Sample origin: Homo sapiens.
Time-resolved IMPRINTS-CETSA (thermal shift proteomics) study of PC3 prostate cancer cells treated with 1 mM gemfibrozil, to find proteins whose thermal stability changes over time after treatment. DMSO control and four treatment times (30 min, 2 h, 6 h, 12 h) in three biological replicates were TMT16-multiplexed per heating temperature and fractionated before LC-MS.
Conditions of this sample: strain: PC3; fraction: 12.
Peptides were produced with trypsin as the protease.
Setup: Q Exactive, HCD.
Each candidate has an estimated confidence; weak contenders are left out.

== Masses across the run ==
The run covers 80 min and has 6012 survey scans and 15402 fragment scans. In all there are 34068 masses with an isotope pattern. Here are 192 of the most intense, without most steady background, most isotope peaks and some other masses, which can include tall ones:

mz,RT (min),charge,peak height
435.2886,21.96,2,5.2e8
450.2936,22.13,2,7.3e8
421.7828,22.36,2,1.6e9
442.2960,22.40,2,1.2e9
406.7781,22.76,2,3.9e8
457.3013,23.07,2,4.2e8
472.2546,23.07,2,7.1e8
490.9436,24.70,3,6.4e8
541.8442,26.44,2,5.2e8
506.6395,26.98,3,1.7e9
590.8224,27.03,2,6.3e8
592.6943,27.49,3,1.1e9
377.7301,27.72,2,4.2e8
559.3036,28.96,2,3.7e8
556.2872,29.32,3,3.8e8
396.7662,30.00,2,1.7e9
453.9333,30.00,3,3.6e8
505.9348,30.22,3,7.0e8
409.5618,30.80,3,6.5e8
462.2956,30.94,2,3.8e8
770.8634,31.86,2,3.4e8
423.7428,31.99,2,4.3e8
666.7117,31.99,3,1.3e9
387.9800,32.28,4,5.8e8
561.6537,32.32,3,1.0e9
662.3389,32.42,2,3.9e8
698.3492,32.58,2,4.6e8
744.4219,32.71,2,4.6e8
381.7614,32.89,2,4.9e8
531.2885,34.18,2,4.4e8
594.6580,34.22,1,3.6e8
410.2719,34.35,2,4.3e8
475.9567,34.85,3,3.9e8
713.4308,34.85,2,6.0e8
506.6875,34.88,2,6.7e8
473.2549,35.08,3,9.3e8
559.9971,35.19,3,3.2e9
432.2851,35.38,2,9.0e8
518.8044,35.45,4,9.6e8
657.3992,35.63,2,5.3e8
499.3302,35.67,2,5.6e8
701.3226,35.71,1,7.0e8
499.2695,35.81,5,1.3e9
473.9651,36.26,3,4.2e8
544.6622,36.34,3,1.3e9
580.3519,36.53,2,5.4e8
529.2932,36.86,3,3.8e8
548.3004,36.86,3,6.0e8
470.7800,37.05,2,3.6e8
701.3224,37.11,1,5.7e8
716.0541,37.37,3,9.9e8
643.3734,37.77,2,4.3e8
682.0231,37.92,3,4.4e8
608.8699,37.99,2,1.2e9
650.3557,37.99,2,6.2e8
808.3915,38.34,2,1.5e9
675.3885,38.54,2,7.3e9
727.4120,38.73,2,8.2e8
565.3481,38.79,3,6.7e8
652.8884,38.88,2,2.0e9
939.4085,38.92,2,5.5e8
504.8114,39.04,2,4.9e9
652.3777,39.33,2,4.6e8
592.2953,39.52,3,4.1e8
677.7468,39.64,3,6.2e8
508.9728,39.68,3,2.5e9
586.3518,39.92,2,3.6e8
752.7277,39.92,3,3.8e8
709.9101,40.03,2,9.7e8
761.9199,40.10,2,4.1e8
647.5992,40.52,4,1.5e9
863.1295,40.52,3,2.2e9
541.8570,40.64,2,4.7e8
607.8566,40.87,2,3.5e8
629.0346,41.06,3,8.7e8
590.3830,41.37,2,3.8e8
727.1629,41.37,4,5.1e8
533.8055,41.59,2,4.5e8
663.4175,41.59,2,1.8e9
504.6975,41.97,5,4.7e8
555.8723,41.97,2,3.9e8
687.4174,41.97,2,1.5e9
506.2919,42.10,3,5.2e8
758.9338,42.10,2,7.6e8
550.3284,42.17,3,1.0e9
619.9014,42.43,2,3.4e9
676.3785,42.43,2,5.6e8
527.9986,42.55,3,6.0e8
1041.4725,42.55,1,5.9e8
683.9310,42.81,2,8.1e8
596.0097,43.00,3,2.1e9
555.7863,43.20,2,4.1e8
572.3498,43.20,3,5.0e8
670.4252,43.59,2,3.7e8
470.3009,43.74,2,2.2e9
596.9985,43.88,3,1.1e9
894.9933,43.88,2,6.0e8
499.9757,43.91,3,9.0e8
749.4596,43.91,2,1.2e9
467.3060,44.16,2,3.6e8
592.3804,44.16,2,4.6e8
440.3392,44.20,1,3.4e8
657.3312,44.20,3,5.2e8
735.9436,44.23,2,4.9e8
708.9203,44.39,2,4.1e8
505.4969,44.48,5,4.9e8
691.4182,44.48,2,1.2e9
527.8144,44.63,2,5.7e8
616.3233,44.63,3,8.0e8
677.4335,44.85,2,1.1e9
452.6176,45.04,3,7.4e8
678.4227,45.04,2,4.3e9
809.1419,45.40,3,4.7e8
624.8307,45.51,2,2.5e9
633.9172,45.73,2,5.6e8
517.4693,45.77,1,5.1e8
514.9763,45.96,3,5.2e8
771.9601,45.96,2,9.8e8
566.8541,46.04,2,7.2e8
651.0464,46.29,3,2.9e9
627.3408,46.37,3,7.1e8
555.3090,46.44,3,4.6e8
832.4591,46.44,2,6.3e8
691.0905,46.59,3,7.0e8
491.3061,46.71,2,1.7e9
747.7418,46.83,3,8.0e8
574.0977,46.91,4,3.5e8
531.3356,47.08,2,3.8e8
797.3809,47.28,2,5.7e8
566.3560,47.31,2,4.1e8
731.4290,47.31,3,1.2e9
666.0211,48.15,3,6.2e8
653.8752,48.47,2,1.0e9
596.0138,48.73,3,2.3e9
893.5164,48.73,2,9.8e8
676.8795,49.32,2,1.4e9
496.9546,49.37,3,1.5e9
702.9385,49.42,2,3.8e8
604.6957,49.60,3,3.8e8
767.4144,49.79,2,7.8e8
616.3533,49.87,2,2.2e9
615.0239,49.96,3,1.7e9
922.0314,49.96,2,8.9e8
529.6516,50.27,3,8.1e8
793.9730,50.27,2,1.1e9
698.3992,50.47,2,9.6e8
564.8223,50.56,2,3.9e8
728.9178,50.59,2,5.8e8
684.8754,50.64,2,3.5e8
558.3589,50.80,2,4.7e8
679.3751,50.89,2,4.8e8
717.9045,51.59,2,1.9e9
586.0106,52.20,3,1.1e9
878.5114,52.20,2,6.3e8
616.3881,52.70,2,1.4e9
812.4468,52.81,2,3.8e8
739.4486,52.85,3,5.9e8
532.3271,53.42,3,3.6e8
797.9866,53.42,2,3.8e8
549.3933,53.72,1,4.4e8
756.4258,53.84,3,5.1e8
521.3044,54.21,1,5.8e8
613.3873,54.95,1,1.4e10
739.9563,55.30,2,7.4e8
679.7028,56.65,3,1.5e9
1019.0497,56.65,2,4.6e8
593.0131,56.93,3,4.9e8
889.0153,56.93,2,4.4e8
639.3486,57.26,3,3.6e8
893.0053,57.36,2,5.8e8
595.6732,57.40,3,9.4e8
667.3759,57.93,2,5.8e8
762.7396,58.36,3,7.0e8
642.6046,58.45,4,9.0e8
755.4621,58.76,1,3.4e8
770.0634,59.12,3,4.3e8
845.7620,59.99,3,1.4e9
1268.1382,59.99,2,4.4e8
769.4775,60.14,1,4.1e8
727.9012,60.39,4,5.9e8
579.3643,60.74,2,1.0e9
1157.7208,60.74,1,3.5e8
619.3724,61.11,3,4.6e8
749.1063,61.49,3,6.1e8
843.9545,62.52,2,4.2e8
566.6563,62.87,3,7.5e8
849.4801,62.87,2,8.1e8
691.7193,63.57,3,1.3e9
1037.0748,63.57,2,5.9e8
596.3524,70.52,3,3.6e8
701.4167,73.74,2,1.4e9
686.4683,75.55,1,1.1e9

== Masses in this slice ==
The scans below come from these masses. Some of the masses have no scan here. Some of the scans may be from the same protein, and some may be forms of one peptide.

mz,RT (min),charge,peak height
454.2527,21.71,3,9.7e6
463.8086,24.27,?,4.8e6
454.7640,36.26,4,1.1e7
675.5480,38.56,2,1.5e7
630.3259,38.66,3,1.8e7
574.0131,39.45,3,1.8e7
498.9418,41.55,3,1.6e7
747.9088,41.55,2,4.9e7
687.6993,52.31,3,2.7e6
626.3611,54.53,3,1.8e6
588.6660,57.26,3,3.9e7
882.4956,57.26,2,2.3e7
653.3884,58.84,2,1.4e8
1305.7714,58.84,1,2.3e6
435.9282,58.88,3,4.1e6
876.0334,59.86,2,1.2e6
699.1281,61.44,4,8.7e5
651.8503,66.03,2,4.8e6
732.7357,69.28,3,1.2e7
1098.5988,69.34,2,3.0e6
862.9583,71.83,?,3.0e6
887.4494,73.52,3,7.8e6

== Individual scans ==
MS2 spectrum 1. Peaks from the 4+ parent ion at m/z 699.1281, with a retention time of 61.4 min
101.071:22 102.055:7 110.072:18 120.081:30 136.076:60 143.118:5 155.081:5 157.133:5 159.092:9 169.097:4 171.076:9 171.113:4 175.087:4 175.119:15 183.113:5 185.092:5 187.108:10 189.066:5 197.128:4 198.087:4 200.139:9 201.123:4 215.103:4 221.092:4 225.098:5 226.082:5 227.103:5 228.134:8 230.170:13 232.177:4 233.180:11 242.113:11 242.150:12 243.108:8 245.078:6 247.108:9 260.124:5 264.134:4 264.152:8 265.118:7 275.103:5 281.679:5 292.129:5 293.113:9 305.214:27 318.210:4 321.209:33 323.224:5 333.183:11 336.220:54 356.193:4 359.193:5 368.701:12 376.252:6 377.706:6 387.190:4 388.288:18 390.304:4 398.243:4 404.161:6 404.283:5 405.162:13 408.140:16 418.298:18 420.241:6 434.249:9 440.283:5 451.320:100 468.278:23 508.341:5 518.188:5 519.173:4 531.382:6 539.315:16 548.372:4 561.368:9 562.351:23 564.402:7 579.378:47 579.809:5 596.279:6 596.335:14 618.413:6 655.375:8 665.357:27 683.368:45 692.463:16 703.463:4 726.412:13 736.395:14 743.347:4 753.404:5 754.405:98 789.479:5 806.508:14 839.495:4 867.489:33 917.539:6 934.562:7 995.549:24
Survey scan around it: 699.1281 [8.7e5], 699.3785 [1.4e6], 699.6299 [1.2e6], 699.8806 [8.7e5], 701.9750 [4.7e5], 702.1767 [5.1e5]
Candidate: [TMTpro]-YAGSALQYEDVSTAVQNLQK[TMTpro]
Est. probability: 0.99
Labelled peaks: 101.071 immonium Q | 102.055 immonium E | 136.076 immonium Y | 143.118 AV-CO internal | 169.097 VS-H2O internal | 171.113 AV internal | 187.108 VS internal | 200.139 VQ-CO internal | 215.103 DV internal | 228.134 VQ internal | 242.113 STA-H2O internal | 242.150 LQ internal | 243.108 QN internal | 245.078 ED internal | 260.124 STA internal | 264.134 QY-CO internal | 265.118 YE-CO internal | 275.103 YE-H2O internal | 281.679 y2-NH3++ | 292.129 QY internal | 293.113 YE internal | 305.214 intact tag | 356.193 QNL internal | 359.193 VSTA internal | 408.140 YED internal | 440.283 a1 | 451.320 y1 | 468.278 b1 | 539.315 b2 | 561.368 y2-H2O | 562.351 y2-NH3 | 579.378 y2 | 596.335 b3 | 655.375 a4 | 665.357 b4-H2O | 683.368 b4 | 692.463 y3 | 726.412 a5 | 736.395 b5-H2O | 754.405 b5 | 789.479 y4-NH3 | 806.508 y4 | 839.495 a6 | 867.489 b6 | 917.539 y5-NH3 | 934.562 y5 | 995.549 b7

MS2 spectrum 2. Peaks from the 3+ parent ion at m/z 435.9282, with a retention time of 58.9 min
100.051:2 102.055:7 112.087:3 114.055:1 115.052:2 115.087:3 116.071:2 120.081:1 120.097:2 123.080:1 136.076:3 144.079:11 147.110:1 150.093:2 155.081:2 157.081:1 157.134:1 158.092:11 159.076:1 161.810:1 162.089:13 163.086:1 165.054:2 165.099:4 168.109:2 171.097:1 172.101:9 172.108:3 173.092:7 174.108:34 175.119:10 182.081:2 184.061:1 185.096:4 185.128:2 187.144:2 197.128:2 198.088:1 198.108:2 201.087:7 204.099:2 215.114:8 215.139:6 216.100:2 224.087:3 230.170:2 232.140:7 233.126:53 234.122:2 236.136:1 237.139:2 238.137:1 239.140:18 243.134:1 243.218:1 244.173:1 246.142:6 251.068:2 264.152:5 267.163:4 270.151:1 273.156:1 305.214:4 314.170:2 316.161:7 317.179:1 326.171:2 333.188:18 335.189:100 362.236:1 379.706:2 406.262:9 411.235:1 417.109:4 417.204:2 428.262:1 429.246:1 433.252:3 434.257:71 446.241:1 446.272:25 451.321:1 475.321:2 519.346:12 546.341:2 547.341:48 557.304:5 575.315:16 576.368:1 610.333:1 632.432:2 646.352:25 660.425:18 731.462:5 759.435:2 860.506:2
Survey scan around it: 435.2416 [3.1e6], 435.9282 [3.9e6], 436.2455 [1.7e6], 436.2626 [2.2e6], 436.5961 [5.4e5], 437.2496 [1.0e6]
Candidate: [TMTpro]-EILAELTGR
Est. probability: 0.99
Labelled peaks: 102.055 immonium E | 112.087 immonium R-NH3 | 157.134 LA-CO internal | 158.092 y1-NH3 | 159.076 TG internal | 173.092 AE-CO internal | 175.119 y1 | 185.128 LA internal | 187.144 LT-CO internal | 197.128 LT-H2O internal | 201.087 AE internal | 215.114 y2-NH3 | 215.139 LT internal | 232.140 y2 | 243.134 EL internal | 305.214 intact tag | 314.170 LAE internal | 316.161 y3-NH3 | 333.188 y3 | 406.262 a1 | 428.262 y4-H2O | 429.246 y4-NH3 | 434.257 b1 | 446.272 y4 | 519.346 a2 | 547.341 b2 | 557.304 y5-H2O | 575.315 y5 | 632.432 a3 | 646.352 y6 | 660.425 b3 | 731.462 b4 | 759.435 y7 | 860.506 b5

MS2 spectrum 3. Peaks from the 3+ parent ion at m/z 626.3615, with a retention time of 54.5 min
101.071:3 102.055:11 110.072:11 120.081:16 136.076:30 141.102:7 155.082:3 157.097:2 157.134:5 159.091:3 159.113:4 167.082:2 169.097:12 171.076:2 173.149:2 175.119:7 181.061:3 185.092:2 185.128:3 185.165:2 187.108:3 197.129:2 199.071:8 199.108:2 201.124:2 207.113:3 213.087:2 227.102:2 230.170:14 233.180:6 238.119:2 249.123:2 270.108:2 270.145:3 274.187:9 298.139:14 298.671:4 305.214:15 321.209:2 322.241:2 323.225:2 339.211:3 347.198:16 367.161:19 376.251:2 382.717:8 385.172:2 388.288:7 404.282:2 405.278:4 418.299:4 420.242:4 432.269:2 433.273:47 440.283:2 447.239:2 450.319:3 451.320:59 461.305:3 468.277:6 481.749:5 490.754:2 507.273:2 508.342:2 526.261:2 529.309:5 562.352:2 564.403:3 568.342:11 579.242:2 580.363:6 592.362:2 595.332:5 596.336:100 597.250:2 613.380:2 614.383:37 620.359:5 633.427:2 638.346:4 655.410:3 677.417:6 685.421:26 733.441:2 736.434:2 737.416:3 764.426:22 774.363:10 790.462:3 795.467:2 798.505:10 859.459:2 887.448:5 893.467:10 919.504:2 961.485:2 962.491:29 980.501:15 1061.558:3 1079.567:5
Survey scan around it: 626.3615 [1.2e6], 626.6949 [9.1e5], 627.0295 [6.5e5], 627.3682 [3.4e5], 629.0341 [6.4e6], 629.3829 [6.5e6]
Candidate: [TMTpro]-QYPAESVLAYK[TMTpro]
Est. probability: 0.99
Labelled peaks: 101.071 immonium Q | 102.055 immonium E | 136.076 immonium Y | 141.102 PA-CO internal | 157.134 LA-CO internal | 159.113 SV-CO internal | 169.097 PA internal | 185.128 LA internal | 187.108 SV internal | 298.139 PAE internal | 305.214 intact tag | 385.172 PAES internal | 405.278 a1 | 433.273 b1 | 451.320 y1 | 568.342 a2 | 596.336 b2 | 614.383 y2 | 620.359 parent-H2O+++ | 685.421 y3 | 736.434 a4 | 764.426 b4 | 798.505 y4 | 893.467 b5 | 962.491 b6-H2O | 980.501 b6 | 1061.558 b7-H2O | 1079.567 b7

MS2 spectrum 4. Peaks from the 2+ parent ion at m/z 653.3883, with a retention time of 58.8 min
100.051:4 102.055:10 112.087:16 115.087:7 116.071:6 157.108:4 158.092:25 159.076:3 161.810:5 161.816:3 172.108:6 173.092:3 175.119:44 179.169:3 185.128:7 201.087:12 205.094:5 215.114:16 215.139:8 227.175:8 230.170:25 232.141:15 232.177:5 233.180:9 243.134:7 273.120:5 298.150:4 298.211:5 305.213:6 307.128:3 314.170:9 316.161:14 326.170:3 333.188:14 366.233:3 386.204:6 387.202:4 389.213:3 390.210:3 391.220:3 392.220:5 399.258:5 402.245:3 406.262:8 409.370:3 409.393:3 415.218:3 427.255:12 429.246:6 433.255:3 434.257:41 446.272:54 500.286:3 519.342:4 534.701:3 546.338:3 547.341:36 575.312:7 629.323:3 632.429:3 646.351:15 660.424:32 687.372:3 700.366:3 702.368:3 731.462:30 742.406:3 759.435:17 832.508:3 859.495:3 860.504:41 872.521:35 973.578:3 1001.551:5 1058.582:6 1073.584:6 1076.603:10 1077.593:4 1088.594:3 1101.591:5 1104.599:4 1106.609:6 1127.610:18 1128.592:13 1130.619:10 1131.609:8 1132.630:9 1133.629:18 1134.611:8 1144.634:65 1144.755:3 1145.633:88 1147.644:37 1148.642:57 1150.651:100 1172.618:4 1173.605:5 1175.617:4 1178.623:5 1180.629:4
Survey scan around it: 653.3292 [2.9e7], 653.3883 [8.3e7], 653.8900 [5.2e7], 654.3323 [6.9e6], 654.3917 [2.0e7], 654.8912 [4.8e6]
Same neutral mass as scan 2, in a different charge state and at about the same time. Recurring here: that scan's b5, y1, y2, y3, y4, y5, y6 and y7.
Candidate: [TMTpro]-EILAELTGR
Est. probability: 0.99
Labelled peaks: 102.055 immonium E | 112.087 immonium R-NH3 | 157.108 y1-H2O | 158.092 y1-NH3 | 175.119 y1 | 215.114 y2-NH3 | 232.141 y2 | 298.211 ILA internal | 305.213 intact tag | 314.170 LAE internal | 316.161 y3-NH3 | 333.188 y3 | 406.262 a1 | 415.218 AELT internal | 427.255 ILAE internal | 429.246 y4-NH3 | 434.257 b1 | 446.272 y4 | 519.342 a2 | 547.341 b2 | 575.312 y5 | 629.323 y6-NH3 | 632.429 a3 | 646.351 y6 | 660.424 b3 | 731.462 b4 | 742.406 y7-NH3 | 759.435 y7 | 832.508 a5 | 860.504 b5 | 872.521 y8

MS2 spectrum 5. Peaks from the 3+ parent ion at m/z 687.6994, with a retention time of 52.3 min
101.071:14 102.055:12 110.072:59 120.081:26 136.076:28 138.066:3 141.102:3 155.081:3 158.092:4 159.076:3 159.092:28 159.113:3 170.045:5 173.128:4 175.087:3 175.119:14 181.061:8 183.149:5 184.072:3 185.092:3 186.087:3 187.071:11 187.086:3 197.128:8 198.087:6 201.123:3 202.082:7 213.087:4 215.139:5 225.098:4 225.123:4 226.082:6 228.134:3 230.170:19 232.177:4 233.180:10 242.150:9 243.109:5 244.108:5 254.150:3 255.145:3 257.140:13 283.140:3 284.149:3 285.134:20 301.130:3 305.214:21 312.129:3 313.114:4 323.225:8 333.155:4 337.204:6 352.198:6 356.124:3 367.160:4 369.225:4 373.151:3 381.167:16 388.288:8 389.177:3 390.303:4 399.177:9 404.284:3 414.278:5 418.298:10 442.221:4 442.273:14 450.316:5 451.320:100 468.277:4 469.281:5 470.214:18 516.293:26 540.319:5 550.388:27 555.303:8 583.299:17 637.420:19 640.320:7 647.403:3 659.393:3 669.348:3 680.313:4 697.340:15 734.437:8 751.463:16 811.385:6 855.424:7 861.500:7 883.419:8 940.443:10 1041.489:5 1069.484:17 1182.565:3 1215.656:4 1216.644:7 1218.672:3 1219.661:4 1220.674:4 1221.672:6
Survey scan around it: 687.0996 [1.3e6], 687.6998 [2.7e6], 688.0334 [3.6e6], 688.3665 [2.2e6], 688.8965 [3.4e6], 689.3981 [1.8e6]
Candidate: HFNALGGWGELQNSVK[TMTpro]
Est. probability: 0.99
Labelled peaks: 101.071 immonium Q | 102.055 immonium E | 110.072 immonium H | 120.081 immonium F | 158.092 NA-CO internal | 159.076 GE-CO internal | 159.092 immonium W | 184.072 NS-H2O internal | 186.087 NA internal | 187.071 GE internal | 202.082 NS internal | 228.134 LGG internal | 242.150 LQ internal | 243.109 QN internal | 244.108 GW internal | 257.140 a2 | 285.134 b2 | 301.130 GGW internal | 305.214 intact tag | 333.155 FNA internal | 373.151 WGE internal | 381.167 b3-H2O | 399.177 b3 | 442.221 a4 | 451.320 y1 | 470.214 b4 | 550.388 y2 | 555.303 a5 | 583.299 b5 | 637.420 y3 | 640.320 b6 | 669.348 a7 | 680.313 b7-NH3 | 697.340 b7 | 734.437 y4-NH3 | 751.463 y4 | 855.424 a8 | 883.419 b8 | 940.443 b9 | 1041.489 a10 | 1069.484 b10 | 1182.565 b11

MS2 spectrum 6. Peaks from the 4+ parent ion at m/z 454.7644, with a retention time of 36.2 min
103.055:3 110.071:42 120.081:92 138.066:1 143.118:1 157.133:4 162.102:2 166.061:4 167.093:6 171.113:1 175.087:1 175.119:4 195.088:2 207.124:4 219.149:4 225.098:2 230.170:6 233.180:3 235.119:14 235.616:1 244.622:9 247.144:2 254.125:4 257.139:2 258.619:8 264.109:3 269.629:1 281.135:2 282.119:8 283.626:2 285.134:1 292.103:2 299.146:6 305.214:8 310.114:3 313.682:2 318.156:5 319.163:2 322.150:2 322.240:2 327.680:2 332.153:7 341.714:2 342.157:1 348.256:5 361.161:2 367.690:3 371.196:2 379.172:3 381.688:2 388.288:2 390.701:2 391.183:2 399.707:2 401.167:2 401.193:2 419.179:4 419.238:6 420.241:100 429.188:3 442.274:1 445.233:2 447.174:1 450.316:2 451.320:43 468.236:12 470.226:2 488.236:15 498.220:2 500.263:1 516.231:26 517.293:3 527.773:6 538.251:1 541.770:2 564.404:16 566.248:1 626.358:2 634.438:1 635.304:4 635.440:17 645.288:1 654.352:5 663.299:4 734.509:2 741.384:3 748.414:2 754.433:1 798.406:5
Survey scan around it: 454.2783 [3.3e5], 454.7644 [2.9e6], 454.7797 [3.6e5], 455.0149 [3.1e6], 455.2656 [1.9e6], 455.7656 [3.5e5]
Candidate: [TMTpro]-DPHSGHFVALK[TMTpro]
Est. probability: 0.99
Labelled peaks: 110.071 immonium H | 120.081 immonium F | 143.118 VA-CO internal | 167.093 GH-CO internal | 171.113 VA internal | 195.088 GH internal | 207.124 PH-CO internal | 219.149 FV-CO internal | 225.098 HS internal | 235.119 PH internal | 247.144 FV internal | 257.139 HF-CO internal | 264.109 HSG-H2O internal | 282.119 HSG internal | 285.134 HF internal | 305.214 intact tag | 322.150 PHS internal | 327.680 b3++ | 342.157 GHF internal | 371.196 b4++ | 379.172 PHSG internal | 390.701 b5-H2O++ | 399.707 b5++ | 419.179 HSGH internal | 420.241 b1 | 429.188 SGHF internal | 451.320 y1 | 468.236 b6++ | 516.231 PHSGH internal | 517.293 b2 | 541.770 b7++ | 564.404 y2 | 626.358 a3 | 635.440 y3 | 654.352 b3 | 663.299 PHSGHF internal | 734.509 y4 | 741.384 b4 | 798.406 b5

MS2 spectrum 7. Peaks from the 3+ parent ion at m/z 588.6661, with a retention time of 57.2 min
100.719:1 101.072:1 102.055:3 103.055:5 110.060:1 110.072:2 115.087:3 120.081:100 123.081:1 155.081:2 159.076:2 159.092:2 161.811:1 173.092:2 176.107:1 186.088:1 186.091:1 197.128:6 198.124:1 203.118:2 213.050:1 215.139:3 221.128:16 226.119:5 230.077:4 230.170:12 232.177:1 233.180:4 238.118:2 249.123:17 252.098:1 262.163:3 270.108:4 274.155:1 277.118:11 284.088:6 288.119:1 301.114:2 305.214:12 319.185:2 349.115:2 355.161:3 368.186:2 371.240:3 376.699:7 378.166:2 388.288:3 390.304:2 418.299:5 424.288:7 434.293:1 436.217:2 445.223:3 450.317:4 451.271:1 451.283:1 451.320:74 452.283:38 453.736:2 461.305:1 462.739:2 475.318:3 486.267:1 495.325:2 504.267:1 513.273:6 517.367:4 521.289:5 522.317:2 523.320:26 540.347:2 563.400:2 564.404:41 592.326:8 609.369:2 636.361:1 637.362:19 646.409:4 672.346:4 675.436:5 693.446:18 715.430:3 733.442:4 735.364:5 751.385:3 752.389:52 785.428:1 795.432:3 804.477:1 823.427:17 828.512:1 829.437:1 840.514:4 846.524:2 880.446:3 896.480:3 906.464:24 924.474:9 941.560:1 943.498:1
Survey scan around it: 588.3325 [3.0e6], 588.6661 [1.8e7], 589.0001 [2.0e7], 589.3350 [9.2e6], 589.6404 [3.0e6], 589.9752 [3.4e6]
Candidate: [TMTpro]-FANDATFEIK[TMTpro]
Est. probability: 0.99
Labelled peaks: 102.055 immonium E | 120.081 immonium F | 155.081 AT-H2O internal | 173.092 AT internal | 186.088 AN internal | 221.128 TF-CO internal | 230.077 ND internal | 249.123 TF internal | 270.108 DAT-H2O internal | 277.118 FE internal | 288.119 DAT internal | 301.114 AND internal | 305.214 intact tag | 378.166 TFE internal | 424.288 a1 | 434.293 y1-NH3 | 451.320 y1 | 452.283 b1 | 495.325 a2 | 523.320 b2 | 564.404 y2 | 609.369 a3 | 637.362 b3 | 675.436 y3-H2O | 693.446 y3 | 735.364 b4-NH3 | 752.389 b4 | 795.432 a5 | 823.427 b5 | 840.514 y4 | 896.480 a6 | 906.464 b6-H2O | 924.474 b6 | 941.560 y5

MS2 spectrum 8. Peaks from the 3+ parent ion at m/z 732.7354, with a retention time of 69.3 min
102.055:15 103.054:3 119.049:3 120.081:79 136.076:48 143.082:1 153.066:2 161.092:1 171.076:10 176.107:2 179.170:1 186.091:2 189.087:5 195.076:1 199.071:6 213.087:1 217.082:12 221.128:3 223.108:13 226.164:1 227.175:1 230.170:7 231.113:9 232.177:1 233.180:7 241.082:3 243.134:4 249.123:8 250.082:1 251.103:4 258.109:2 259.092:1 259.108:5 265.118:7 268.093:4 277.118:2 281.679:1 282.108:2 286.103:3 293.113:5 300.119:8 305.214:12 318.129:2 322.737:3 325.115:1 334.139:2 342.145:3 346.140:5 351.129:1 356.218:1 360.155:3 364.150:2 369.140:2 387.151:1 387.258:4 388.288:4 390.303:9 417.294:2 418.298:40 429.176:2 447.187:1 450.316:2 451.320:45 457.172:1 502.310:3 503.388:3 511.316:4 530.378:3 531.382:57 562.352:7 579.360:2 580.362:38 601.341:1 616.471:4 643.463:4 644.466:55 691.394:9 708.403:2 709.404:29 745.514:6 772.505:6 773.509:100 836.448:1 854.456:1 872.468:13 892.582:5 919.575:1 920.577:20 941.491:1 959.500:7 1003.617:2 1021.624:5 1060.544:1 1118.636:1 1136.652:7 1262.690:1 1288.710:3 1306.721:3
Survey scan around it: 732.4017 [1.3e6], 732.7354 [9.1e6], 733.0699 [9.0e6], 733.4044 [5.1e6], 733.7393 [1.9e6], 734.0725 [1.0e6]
Candidate: [TMTpro]-LLLEFTDTSYEEK[TMTpro]
Est. probability: 0.99
Labelled peaks: 102.055 immonium E | 120.081 immonium F | 136.076 immonium Y | 161.092 TS-CO internal | 171.076 TS-H2O internal | 189.087 TS internal | 199.071 TD-H2O internal | 217.082 TD internal | 221.128 FT-CO internal | 223.108 SY-CO internal | 226.164 y1++ | 227.175 LL internal | 231.113 FT-H2O internal | 241.082 EE-H2O internal | 243.134 LE internal | 249.123 FT internal | 251.103 SY internal | 259.092 EE internal | 259.108 EF-H2O internal | 265.118 YE-CO internal | 277.118 EF internal | 281.679 y2-H2O++ | 293.113 YE internal | 300.119 TDT-H2O internal | 305.214 intact tag | 318.129 TDT internal | 346.140 FTD-H2O internal | 356.218 LLE internal | 364.150 FTD internal | 390.303 a1 | 418.298 b1 | 451.320 y1 | 503.388 a2 | 531.382 b2 | 562.352 y2-H2O | 580.362 y2 | 616.471 a3 | 644.466 b3 | 691.394 y3-H2O | 709.404 y3 | 745.514 a4 | 773.509 b4 | 854.456 y4-H2O | 872.468 y4 | 892.582 a5 | 920.577 b5 | 941.491 y5-H2O | 959.500 y5 | 1003.617 b6-H2O | 1021.624 b6 | 1060.544 y6 | 1118.636 b7-H2O | 1136.652 b7 | 1306.721 b9-H2O

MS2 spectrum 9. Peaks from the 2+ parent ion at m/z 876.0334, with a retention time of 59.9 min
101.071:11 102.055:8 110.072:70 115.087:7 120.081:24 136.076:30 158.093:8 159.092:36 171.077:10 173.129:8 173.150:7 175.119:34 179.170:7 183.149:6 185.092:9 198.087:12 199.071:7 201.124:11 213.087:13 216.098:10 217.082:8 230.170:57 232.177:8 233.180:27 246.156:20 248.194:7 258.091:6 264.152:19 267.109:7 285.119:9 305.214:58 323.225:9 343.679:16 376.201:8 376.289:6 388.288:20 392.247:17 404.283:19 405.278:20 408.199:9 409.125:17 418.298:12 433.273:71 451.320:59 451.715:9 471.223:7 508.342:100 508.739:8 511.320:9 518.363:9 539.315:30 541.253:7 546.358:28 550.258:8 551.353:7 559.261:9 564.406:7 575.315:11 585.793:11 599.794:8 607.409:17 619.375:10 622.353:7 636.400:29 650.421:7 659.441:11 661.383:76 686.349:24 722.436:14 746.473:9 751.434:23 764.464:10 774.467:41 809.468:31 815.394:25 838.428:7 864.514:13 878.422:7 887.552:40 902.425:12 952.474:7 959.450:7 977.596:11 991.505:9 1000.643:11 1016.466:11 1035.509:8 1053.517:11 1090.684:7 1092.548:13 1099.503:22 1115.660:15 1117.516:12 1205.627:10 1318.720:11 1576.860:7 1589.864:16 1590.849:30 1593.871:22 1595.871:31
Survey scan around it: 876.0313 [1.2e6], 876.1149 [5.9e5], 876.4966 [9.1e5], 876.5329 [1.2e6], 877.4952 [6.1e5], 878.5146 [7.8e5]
Candidate: [TMTpro]-QLDILIDQGK[TMTpro]
Est. probability: 0.99
Labelled peaks: 101.071 immonium Q | 305.214 intact tag | 405.278 a1 | 433.273 b1 | 451.320 y1 | 508.342 y2 | 518.363 a2 | 546.358 b2 | 619.375 y3-NH3 | 636.400 y3 | 661.383 b3 | 746.473 a4 | 751.434 y4 | 774.467 b4 | 864.514 y5 | 887.552 b5 | 977.596 y6 | 1000.643 b6 | 1090.684 y7 | 1115.660 b7

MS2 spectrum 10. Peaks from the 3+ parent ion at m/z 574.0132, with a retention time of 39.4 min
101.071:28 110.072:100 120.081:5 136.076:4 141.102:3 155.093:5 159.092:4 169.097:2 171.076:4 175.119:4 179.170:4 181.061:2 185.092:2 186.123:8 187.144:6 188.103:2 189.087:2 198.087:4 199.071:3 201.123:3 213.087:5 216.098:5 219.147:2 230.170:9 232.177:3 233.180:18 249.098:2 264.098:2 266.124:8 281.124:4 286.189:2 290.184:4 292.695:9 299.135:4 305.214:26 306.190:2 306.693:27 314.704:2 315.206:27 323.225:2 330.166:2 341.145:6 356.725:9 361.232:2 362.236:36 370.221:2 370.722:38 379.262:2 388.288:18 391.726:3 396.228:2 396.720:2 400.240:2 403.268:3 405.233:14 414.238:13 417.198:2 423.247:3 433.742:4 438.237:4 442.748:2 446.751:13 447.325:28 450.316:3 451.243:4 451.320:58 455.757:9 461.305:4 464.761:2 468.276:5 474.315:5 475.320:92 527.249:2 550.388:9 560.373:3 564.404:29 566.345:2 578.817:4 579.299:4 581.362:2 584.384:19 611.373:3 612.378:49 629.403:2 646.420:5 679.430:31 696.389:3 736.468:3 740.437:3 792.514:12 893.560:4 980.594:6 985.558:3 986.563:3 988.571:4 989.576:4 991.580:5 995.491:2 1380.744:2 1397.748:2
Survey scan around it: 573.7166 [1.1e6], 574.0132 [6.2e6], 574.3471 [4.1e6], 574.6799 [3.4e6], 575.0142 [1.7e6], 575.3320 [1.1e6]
Candidate: [TMTpro]-GIHQSTIDLK[TMTpro]
Est. probability: 0.99
Labelled peaks: 101.071 immonium Q | 110.072 immonium H | 171.076 ST-H2O internal | 188.103 QS-CO internal | 189.087 ST internal | 198.087 QS-H2O internal | 216.098 QS internal | 266.124 HQ internal | 305.214 intact tag | 306.693 b3++ | 330.166 TID internal | 362.236 b1 | 370.221 y7+++ | 370.722 b4++ | 405.233 b5-H2O++ | 414.238 b5++ | 417.198 STID internal | 447.325 a2 | 451.320 y1 | 455.757 b6-H2O++ | 464.761 b6++ | 475.320 b2 | 564.404 y2 | 578.817 b8++ | 584.384 a3 | 612.378 b3 | 679.430 y3 | 740.437 b4 | 792.514 y4 | 893.560 y5 | 980.594 y6

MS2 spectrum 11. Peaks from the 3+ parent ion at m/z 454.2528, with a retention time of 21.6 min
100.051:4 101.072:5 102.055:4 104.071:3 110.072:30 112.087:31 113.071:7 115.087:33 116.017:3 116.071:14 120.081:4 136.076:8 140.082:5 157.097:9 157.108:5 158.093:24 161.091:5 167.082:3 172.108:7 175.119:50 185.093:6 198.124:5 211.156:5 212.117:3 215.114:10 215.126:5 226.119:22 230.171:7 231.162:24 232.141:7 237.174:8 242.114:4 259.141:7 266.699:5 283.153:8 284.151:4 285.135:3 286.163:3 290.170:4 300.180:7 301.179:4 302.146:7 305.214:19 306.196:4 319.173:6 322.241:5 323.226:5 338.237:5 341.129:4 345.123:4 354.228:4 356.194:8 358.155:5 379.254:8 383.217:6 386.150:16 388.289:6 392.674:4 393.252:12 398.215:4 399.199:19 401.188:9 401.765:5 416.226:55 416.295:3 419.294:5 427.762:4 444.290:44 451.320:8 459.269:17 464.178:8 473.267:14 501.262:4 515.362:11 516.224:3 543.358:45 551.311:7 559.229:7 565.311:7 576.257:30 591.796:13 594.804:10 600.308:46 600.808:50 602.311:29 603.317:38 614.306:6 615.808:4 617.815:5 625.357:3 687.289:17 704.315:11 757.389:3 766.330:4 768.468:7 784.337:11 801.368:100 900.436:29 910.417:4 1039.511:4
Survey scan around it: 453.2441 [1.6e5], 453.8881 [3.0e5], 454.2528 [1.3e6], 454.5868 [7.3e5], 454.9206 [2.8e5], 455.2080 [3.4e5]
Candidate: [TMTpro]-RVPQC[Carbamidomethyl]PSGR
Est. probability: 0.99
Labelled peaks: 101.072 immonium Q | 112.087 immonium R-NH3 | 157.097 PS-CO internal | 157.108 y1-H2O | 158.093 y1-NH3 | 167.082 PS-H2O internal | 175.119 y1 | 185.093 PS internal | 198.124 PQ-CO internal | 215.114 y2-NH3 | 226.119 PQ internal | 231.162 b1++ | 232.141 y2 | 242.114 PSG internal | 302.146 y3-NH3 | 305.214 intact tag | 319.173 y3 | 345.123 C[Carbamidomethyl]PS internal | 386.150 PQC[Carbamidomethyl] internal | 392.674 y7-NH3++ | 393.252 b4++ | 398.215 y4-H2O | 399.199 y4-NH3 | 401.188 y7++ | 416.226 y4 | 473.267 b5++ | 543.358 b2-NH3 | 559.229 y5-NH3 | 565.311 b7++ | 576.257 y5 | 687.289 y6-NH3 | 704.315 y6 | 768.468 b4-NH3 | 784.337 y7-NH3 | 801.368 y7 | 900.436 y8

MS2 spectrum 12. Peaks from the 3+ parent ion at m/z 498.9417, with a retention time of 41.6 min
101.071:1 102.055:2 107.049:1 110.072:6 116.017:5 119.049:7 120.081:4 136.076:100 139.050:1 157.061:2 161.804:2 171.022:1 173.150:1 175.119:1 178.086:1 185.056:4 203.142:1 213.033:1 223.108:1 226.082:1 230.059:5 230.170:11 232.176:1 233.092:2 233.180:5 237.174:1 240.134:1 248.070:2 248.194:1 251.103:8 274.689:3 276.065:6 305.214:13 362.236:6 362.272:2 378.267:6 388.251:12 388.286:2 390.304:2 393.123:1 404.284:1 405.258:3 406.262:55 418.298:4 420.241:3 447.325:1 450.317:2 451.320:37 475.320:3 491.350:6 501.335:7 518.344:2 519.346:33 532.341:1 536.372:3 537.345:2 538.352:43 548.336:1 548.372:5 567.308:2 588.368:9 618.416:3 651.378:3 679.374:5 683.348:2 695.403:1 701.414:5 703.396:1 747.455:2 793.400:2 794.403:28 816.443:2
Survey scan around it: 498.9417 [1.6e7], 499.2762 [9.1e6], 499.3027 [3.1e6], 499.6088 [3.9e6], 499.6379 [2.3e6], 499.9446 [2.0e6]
Candidate: [TMTpro]-TLC[Carbamidomethyl]DYSK[TMTpro]
Est. probability: 0.99
Labelled peaks: 136.076 immonium Y | 223.108 YS-CO internal | 233.092 YS-H2O internal | 248.070 C[Carbamidomethyl]D-CO internal | 251.103 YS internal | 276.065 C[Carbamidomethyl]D internal | 305.214 intact tag | 378.267 a1 | 406.262 b1 | 451.320 y1 | 491.350 a2 | 501.335 b2-H2O | 519.346 b2 | 538.352 y2 | 651.378 a3 | 679.374 b3 | 701.414 y3 | 794.403 b4 | 816.443 y4

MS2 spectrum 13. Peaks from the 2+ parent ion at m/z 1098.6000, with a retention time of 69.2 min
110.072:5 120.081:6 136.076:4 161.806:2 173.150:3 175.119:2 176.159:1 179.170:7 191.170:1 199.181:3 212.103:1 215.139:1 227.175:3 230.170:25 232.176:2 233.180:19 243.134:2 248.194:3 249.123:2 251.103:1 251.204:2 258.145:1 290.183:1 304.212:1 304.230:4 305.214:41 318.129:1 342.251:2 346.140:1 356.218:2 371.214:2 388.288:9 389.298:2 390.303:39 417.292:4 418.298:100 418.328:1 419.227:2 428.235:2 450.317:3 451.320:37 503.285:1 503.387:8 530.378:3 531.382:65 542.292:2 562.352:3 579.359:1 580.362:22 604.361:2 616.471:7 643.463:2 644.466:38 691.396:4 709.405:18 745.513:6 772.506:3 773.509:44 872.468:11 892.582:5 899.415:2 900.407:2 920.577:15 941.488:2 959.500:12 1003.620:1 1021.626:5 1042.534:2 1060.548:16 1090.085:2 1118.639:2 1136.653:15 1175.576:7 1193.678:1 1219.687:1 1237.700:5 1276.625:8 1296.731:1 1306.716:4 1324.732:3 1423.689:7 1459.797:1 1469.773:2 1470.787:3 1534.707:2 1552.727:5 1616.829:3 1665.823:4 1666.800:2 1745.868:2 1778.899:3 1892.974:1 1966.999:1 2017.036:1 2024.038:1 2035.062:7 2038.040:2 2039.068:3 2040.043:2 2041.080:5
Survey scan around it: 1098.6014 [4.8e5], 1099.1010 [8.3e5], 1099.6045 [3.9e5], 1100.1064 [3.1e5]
The same neutral mass as scan 8, in a different charge state and at about the same time. Recurring here: that scan's b6, b7, y1, y2, y3, y4, y5 and y6.
Candidate: [TMTpro]-LLLEFTDTSYEEK[TMTpro]
Est. probability: 0.99
Labelled peaks: 120.081 immonium F | 136.076 immonium Y | 199.181 LL-CO internal | 215.139 LE-CO internal | 227.175 LL internal | 243.134 LE internal | 249.123 FT internal | 251.103 SY internal | 305.214 intact tag | 318.129 TDT internal | 356.218 LLE internal | 390.303 a1 | 418.298 b1 | 451.320 y1 | 503.285 LLEF internal | 503.387 a2 | 531.382 b2 | 562.352 y2-H2O | 580.362 y2 | 616.471 a3 | 644.466 b3 | 691.396 y3-H2O | 709.405 y3 | 745.513 a4 | 773.509 b4 | 872.468 y4 | 892.582 a5 | 920.577 b5 | 941.488 y5-H2O | 959.500 y5 | 1003.620 b6-H2O | 1021.626 b6 | 1042.534 y6-H2O | 1060.548 y6 | 1090.085 parent-NH3++ | 1118.639 b7-H2O | 1136.653 b7 | 1175.576 y7 | 1219.687 b8-H2O | 1237.700 b8 | 1276.625 y8 | 1296.731 a9 | 1306.716 b9-H2O | 1324.732 b9 | 1423.689 y9 | 1469.773 b10-H2O | 1470.787 b10-H2O 13C | 1552.727 y10 | 1616.829 b11 | 1665.823 y11 | 1745.868 b12 | 1778.899 y12

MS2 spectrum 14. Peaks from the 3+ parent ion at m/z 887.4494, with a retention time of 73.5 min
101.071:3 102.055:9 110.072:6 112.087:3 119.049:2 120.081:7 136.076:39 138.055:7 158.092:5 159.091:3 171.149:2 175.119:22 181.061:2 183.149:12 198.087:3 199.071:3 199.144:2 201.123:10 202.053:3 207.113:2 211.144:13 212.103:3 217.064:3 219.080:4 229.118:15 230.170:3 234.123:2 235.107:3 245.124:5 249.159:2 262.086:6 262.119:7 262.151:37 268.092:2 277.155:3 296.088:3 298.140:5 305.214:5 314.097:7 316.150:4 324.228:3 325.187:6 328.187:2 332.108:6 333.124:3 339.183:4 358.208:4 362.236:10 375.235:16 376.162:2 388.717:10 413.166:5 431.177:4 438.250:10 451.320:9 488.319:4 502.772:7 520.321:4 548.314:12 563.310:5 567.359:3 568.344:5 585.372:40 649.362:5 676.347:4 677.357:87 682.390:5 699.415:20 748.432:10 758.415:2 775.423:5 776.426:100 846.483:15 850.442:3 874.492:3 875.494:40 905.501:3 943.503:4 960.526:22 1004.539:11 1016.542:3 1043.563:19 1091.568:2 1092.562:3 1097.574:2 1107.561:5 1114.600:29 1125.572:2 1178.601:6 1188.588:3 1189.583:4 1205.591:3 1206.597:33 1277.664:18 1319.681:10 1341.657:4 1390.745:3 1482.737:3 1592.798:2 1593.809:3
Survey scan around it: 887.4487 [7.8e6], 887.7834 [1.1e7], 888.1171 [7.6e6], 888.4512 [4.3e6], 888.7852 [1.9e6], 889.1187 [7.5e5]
Candidate: [TMTpro]-GWEVVESDLYAM[Oxidation]NFNPIISR
Est. probability: 0.99
Labelled peaks: 102.055 immonium E | 112.087 immonium R-NH3 | 120.081 immonium F | 136.076 immonium Y | 158.092 y1-NH3 | 159.091 immonium W | 171.149 VV-CO internal | 175.119 y1 | 183.149 PI-CO internal | 199.144 VV internal | 201.123 IS internal | 207.113 YA-CO internal | 211.144 PI internal | 212.103 NP internal | 219.080 AM[Oxidation] internal | 229.118 EV internal | 234.123 NF-CO internal | 235.107 YA internal | 245.124 y2-NH3 | 249.159 LY-CO internal | 262.086 M[Oxidation]N internal | 262.119 NF internal | 262.151 y2 | 277.155 LY internal | 298.140 VES-H2O internal | 305.214 intact tag | 314.097 ESD-H2O internal | 316.150 VES internal | 324.228 PII internal | 325.187 NPI internal | 328.187 EVV internal | 332.108 ESD internal | 333.124 AM[Oxidation]N internal | 358.208 y3-NH3 | 362.236 b1 | 375.235 y3 | 376.162 NFN internal | 431.177 VESD internal | 488.319 y4 | 520.321 a2 | 548.314 b2 | 567.359 y5-H2O | 568.344 y5-NH3 | 585.372 y5 | 649.362 a3 | 677.357 b3 | 682.390 y6-NH3 | 699.415 y6 | 748.432 a4 | 758.415 b4-H2O | 776.426 b4 | 846.483 y7 | 875.494 b5 | 943.503 y8-NH3 | 960.526 y8 | 1004.539 b6 | 1043.563 y9-CH4SO | 1091.568 b7 | 1092.562 b7 13C | 1107.561 y9 | 1114.600 y10-CH4SO | 1178.601 y10 | 1188.588 b8-H2O | 1189.583 b8-H2O 13C | 1206.597 b8 | 1277.664 y11-CH4SO | 1319.681 b9 | 1341.657 y11 | 1390.745 y12-CH4SO | 1482.737 b10 | 1592.798 y14-CH4SO | 1593.809 y14-CH4SO 13C

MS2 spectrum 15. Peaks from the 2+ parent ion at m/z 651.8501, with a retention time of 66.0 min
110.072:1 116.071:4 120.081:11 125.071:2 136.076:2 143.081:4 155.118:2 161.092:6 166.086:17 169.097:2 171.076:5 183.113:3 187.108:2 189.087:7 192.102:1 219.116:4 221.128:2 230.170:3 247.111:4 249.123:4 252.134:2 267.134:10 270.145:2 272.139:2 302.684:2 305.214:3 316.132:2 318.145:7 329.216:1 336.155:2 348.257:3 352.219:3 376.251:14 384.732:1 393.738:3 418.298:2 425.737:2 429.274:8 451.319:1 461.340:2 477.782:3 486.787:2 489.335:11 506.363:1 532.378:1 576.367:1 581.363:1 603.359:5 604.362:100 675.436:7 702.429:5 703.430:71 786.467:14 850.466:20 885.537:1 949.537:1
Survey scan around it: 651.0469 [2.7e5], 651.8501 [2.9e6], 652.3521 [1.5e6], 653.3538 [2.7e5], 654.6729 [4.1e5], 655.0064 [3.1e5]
Candidate: [TMTpro]-ALDVM[Oxidation]VSTF
Est. probability: 0.99
Labelled peaks: 120.081 immonium F | 161.092 ST-CO internal | 166.086 y1 | 169.097 VS-H2O internal | 171.076 ST-H2O internal | 187.108 VS internal | 189.087 ST internal | 219.116 VM[Oxidation]-CO internal | 247.111 VM[Oxidation] internal | 249.123 y2-H2O | 267.134 y2 | 305.214 intact tag | 336.155 y3-H2O | 348.257 a1 | 376.251 b1 | 461.340 a2 | 489.335 b2 | 576.367 a3 | 604.362 b3 | 675.436 a4 | 703.430 b4 | 786.467 b5-CH4SO | 850.466 b5 | 885.537 b6-CH4SO | 949.537 b6

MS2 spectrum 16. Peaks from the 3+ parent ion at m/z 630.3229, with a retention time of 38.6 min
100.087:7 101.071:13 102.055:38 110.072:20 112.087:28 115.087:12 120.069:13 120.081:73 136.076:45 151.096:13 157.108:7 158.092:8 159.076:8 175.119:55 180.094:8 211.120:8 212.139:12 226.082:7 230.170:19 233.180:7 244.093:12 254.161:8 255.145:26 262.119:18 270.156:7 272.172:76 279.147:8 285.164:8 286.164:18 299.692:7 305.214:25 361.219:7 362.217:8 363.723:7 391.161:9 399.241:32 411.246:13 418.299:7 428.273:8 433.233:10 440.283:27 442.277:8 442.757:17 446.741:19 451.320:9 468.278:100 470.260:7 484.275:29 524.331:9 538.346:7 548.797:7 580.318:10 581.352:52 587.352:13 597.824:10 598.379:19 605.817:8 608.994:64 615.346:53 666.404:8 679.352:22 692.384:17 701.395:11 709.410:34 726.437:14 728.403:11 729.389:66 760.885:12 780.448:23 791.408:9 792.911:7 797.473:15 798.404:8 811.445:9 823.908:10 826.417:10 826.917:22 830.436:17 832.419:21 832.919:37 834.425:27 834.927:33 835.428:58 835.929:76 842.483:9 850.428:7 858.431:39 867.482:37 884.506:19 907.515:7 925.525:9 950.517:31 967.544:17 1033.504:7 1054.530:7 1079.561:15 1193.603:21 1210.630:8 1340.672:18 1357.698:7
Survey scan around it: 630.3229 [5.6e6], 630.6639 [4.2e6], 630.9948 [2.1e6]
Candidate: [TMTpro]-YFNEM[Oxidation]SAQGLRPR
Est. probability: 0.90
Labelled peaks: 101.071 immonium Q | 102.055 immonium E | 112.087 immonium R-NH3 | 120.081 immonium F | 136.076 immonium Y | 157.108 y1-H2O | 158.092 y1-NH3 | 159.076 SA internal | 175.119 y1 | 226.082 NE-H2O internal | 244.093 NE internal | 254.161 y2-H2O | 255.145 y2-NH3 | 262.119 FN internal | 272.172 y2 | 299.692 y5++ | 305.214 intact tag | 363.723 y6++ | 391.161 FNE internal | 399.241 y7++ | 411.246 y3-NH3 | 428.273 y3 | 440.283 a1 | 442.757 y8++ | 468.278 b1 | 524.331 y4-NH3 | 581.352 y5-NH3 | 587.352 a2 | 598.379 y5 | 608.994 parent-CH4SO+++ | 615.346 b2 | 701.395 a3 | 709.410 y6-NH3 | 726.437 y6 | 729.389 b3 | 780.448 y7-NH3 | 797.473 y7 | 830.436 a4 | 858.431 b4 | 867.482 y8-NH3 | 884.506 y8 | 967.544 y9-CH4SO | 1210.630 y11-CH4SO | 1357.698 y12-CH4SO

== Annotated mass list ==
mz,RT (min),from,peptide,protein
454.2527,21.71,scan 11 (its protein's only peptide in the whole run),[TMTpro]-RVPQC[Carbamidomethyl]PSGR,ADRM1 (rests on one peptide)
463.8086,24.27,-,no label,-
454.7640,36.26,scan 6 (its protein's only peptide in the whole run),[TMTpro]-DPHSGHFVALK[TMTpro],CDK4 (rests on one peptide)
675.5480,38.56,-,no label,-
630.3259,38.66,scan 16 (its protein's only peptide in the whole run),[TMTpro]-YFNEM[Oxidation]SAQGLRPR,CCDC6 (rests on one peptide)
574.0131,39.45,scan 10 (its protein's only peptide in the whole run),[TMTpro]-GIHQSTIDLK[TMTpro],TRIM25 (rests on one peptide)
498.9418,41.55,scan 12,[TMTpro]-TLC[Carbamidomethyl]DYSK[TMTpro],PRMT5
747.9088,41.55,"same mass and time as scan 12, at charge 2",[TMTpro]-TLC[Carbamidomethyl]DYSK[TMTpro],PRMT5
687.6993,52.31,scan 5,HFNALGGWGELQNSVK[TMTpro],LTA4H
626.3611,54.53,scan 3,[TMTpro]-QYPAESVLAYK[TMTpro],NQO1
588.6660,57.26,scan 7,[TMTpro]-FANDATFEIK[TMTpro],PDHA1
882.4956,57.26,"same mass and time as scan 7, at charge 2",[TMTpro]-FANDATFEIK[TMTpro],PDHA1
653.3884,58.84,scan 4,[TMTpro]-EILAELTGR,PDHA1
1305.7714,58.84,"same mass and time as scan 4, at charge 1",[TMTpro]-EILAELTGR,PDHA1
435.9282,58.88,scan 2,[TMTpro]-EILAELTGR,PDHA1
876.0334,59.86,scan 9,[TMTpro]-QLDILIDQGK[TMTpro],ESD
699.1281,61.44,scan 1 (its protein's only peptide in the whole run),[TMTpro]-YAGSALQYEDVSTAVQNLQK[TMTpro],VTA1 (rests on one peptide)
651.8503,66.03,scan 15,[TMTpro]-ALDVM[Oxidation]VSTF,S100A4
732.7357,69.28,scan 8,[TMTpro]-LLLEFTDTSYEEK[TMTpro],GSTM3
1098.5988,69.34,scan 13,[TMTpro]-LLLEFTDTSYEEK[TMTpro],GSTM3
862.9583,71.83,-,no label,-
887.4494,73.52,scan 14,[TMTpro]-GWEVVESDLYAM[Oxidation]NFNPIISR,NQO1

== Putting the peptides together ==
- Scans 2, 4 and 7: 2 peptides of Pyruvate dehydrogenase E1 component subunit alpha, somatic form, mitochondrial (PDHA1, P08559). These scans cover residues 30-39 and 133-141 of its 390 residues.
- Scans 3 and 14: 2 peptides of NAD(P)H dehydrogenase [quinone] 1 (NQO1, P15559). These scans cover residues 34-53 and 67-77 of its 274 residues.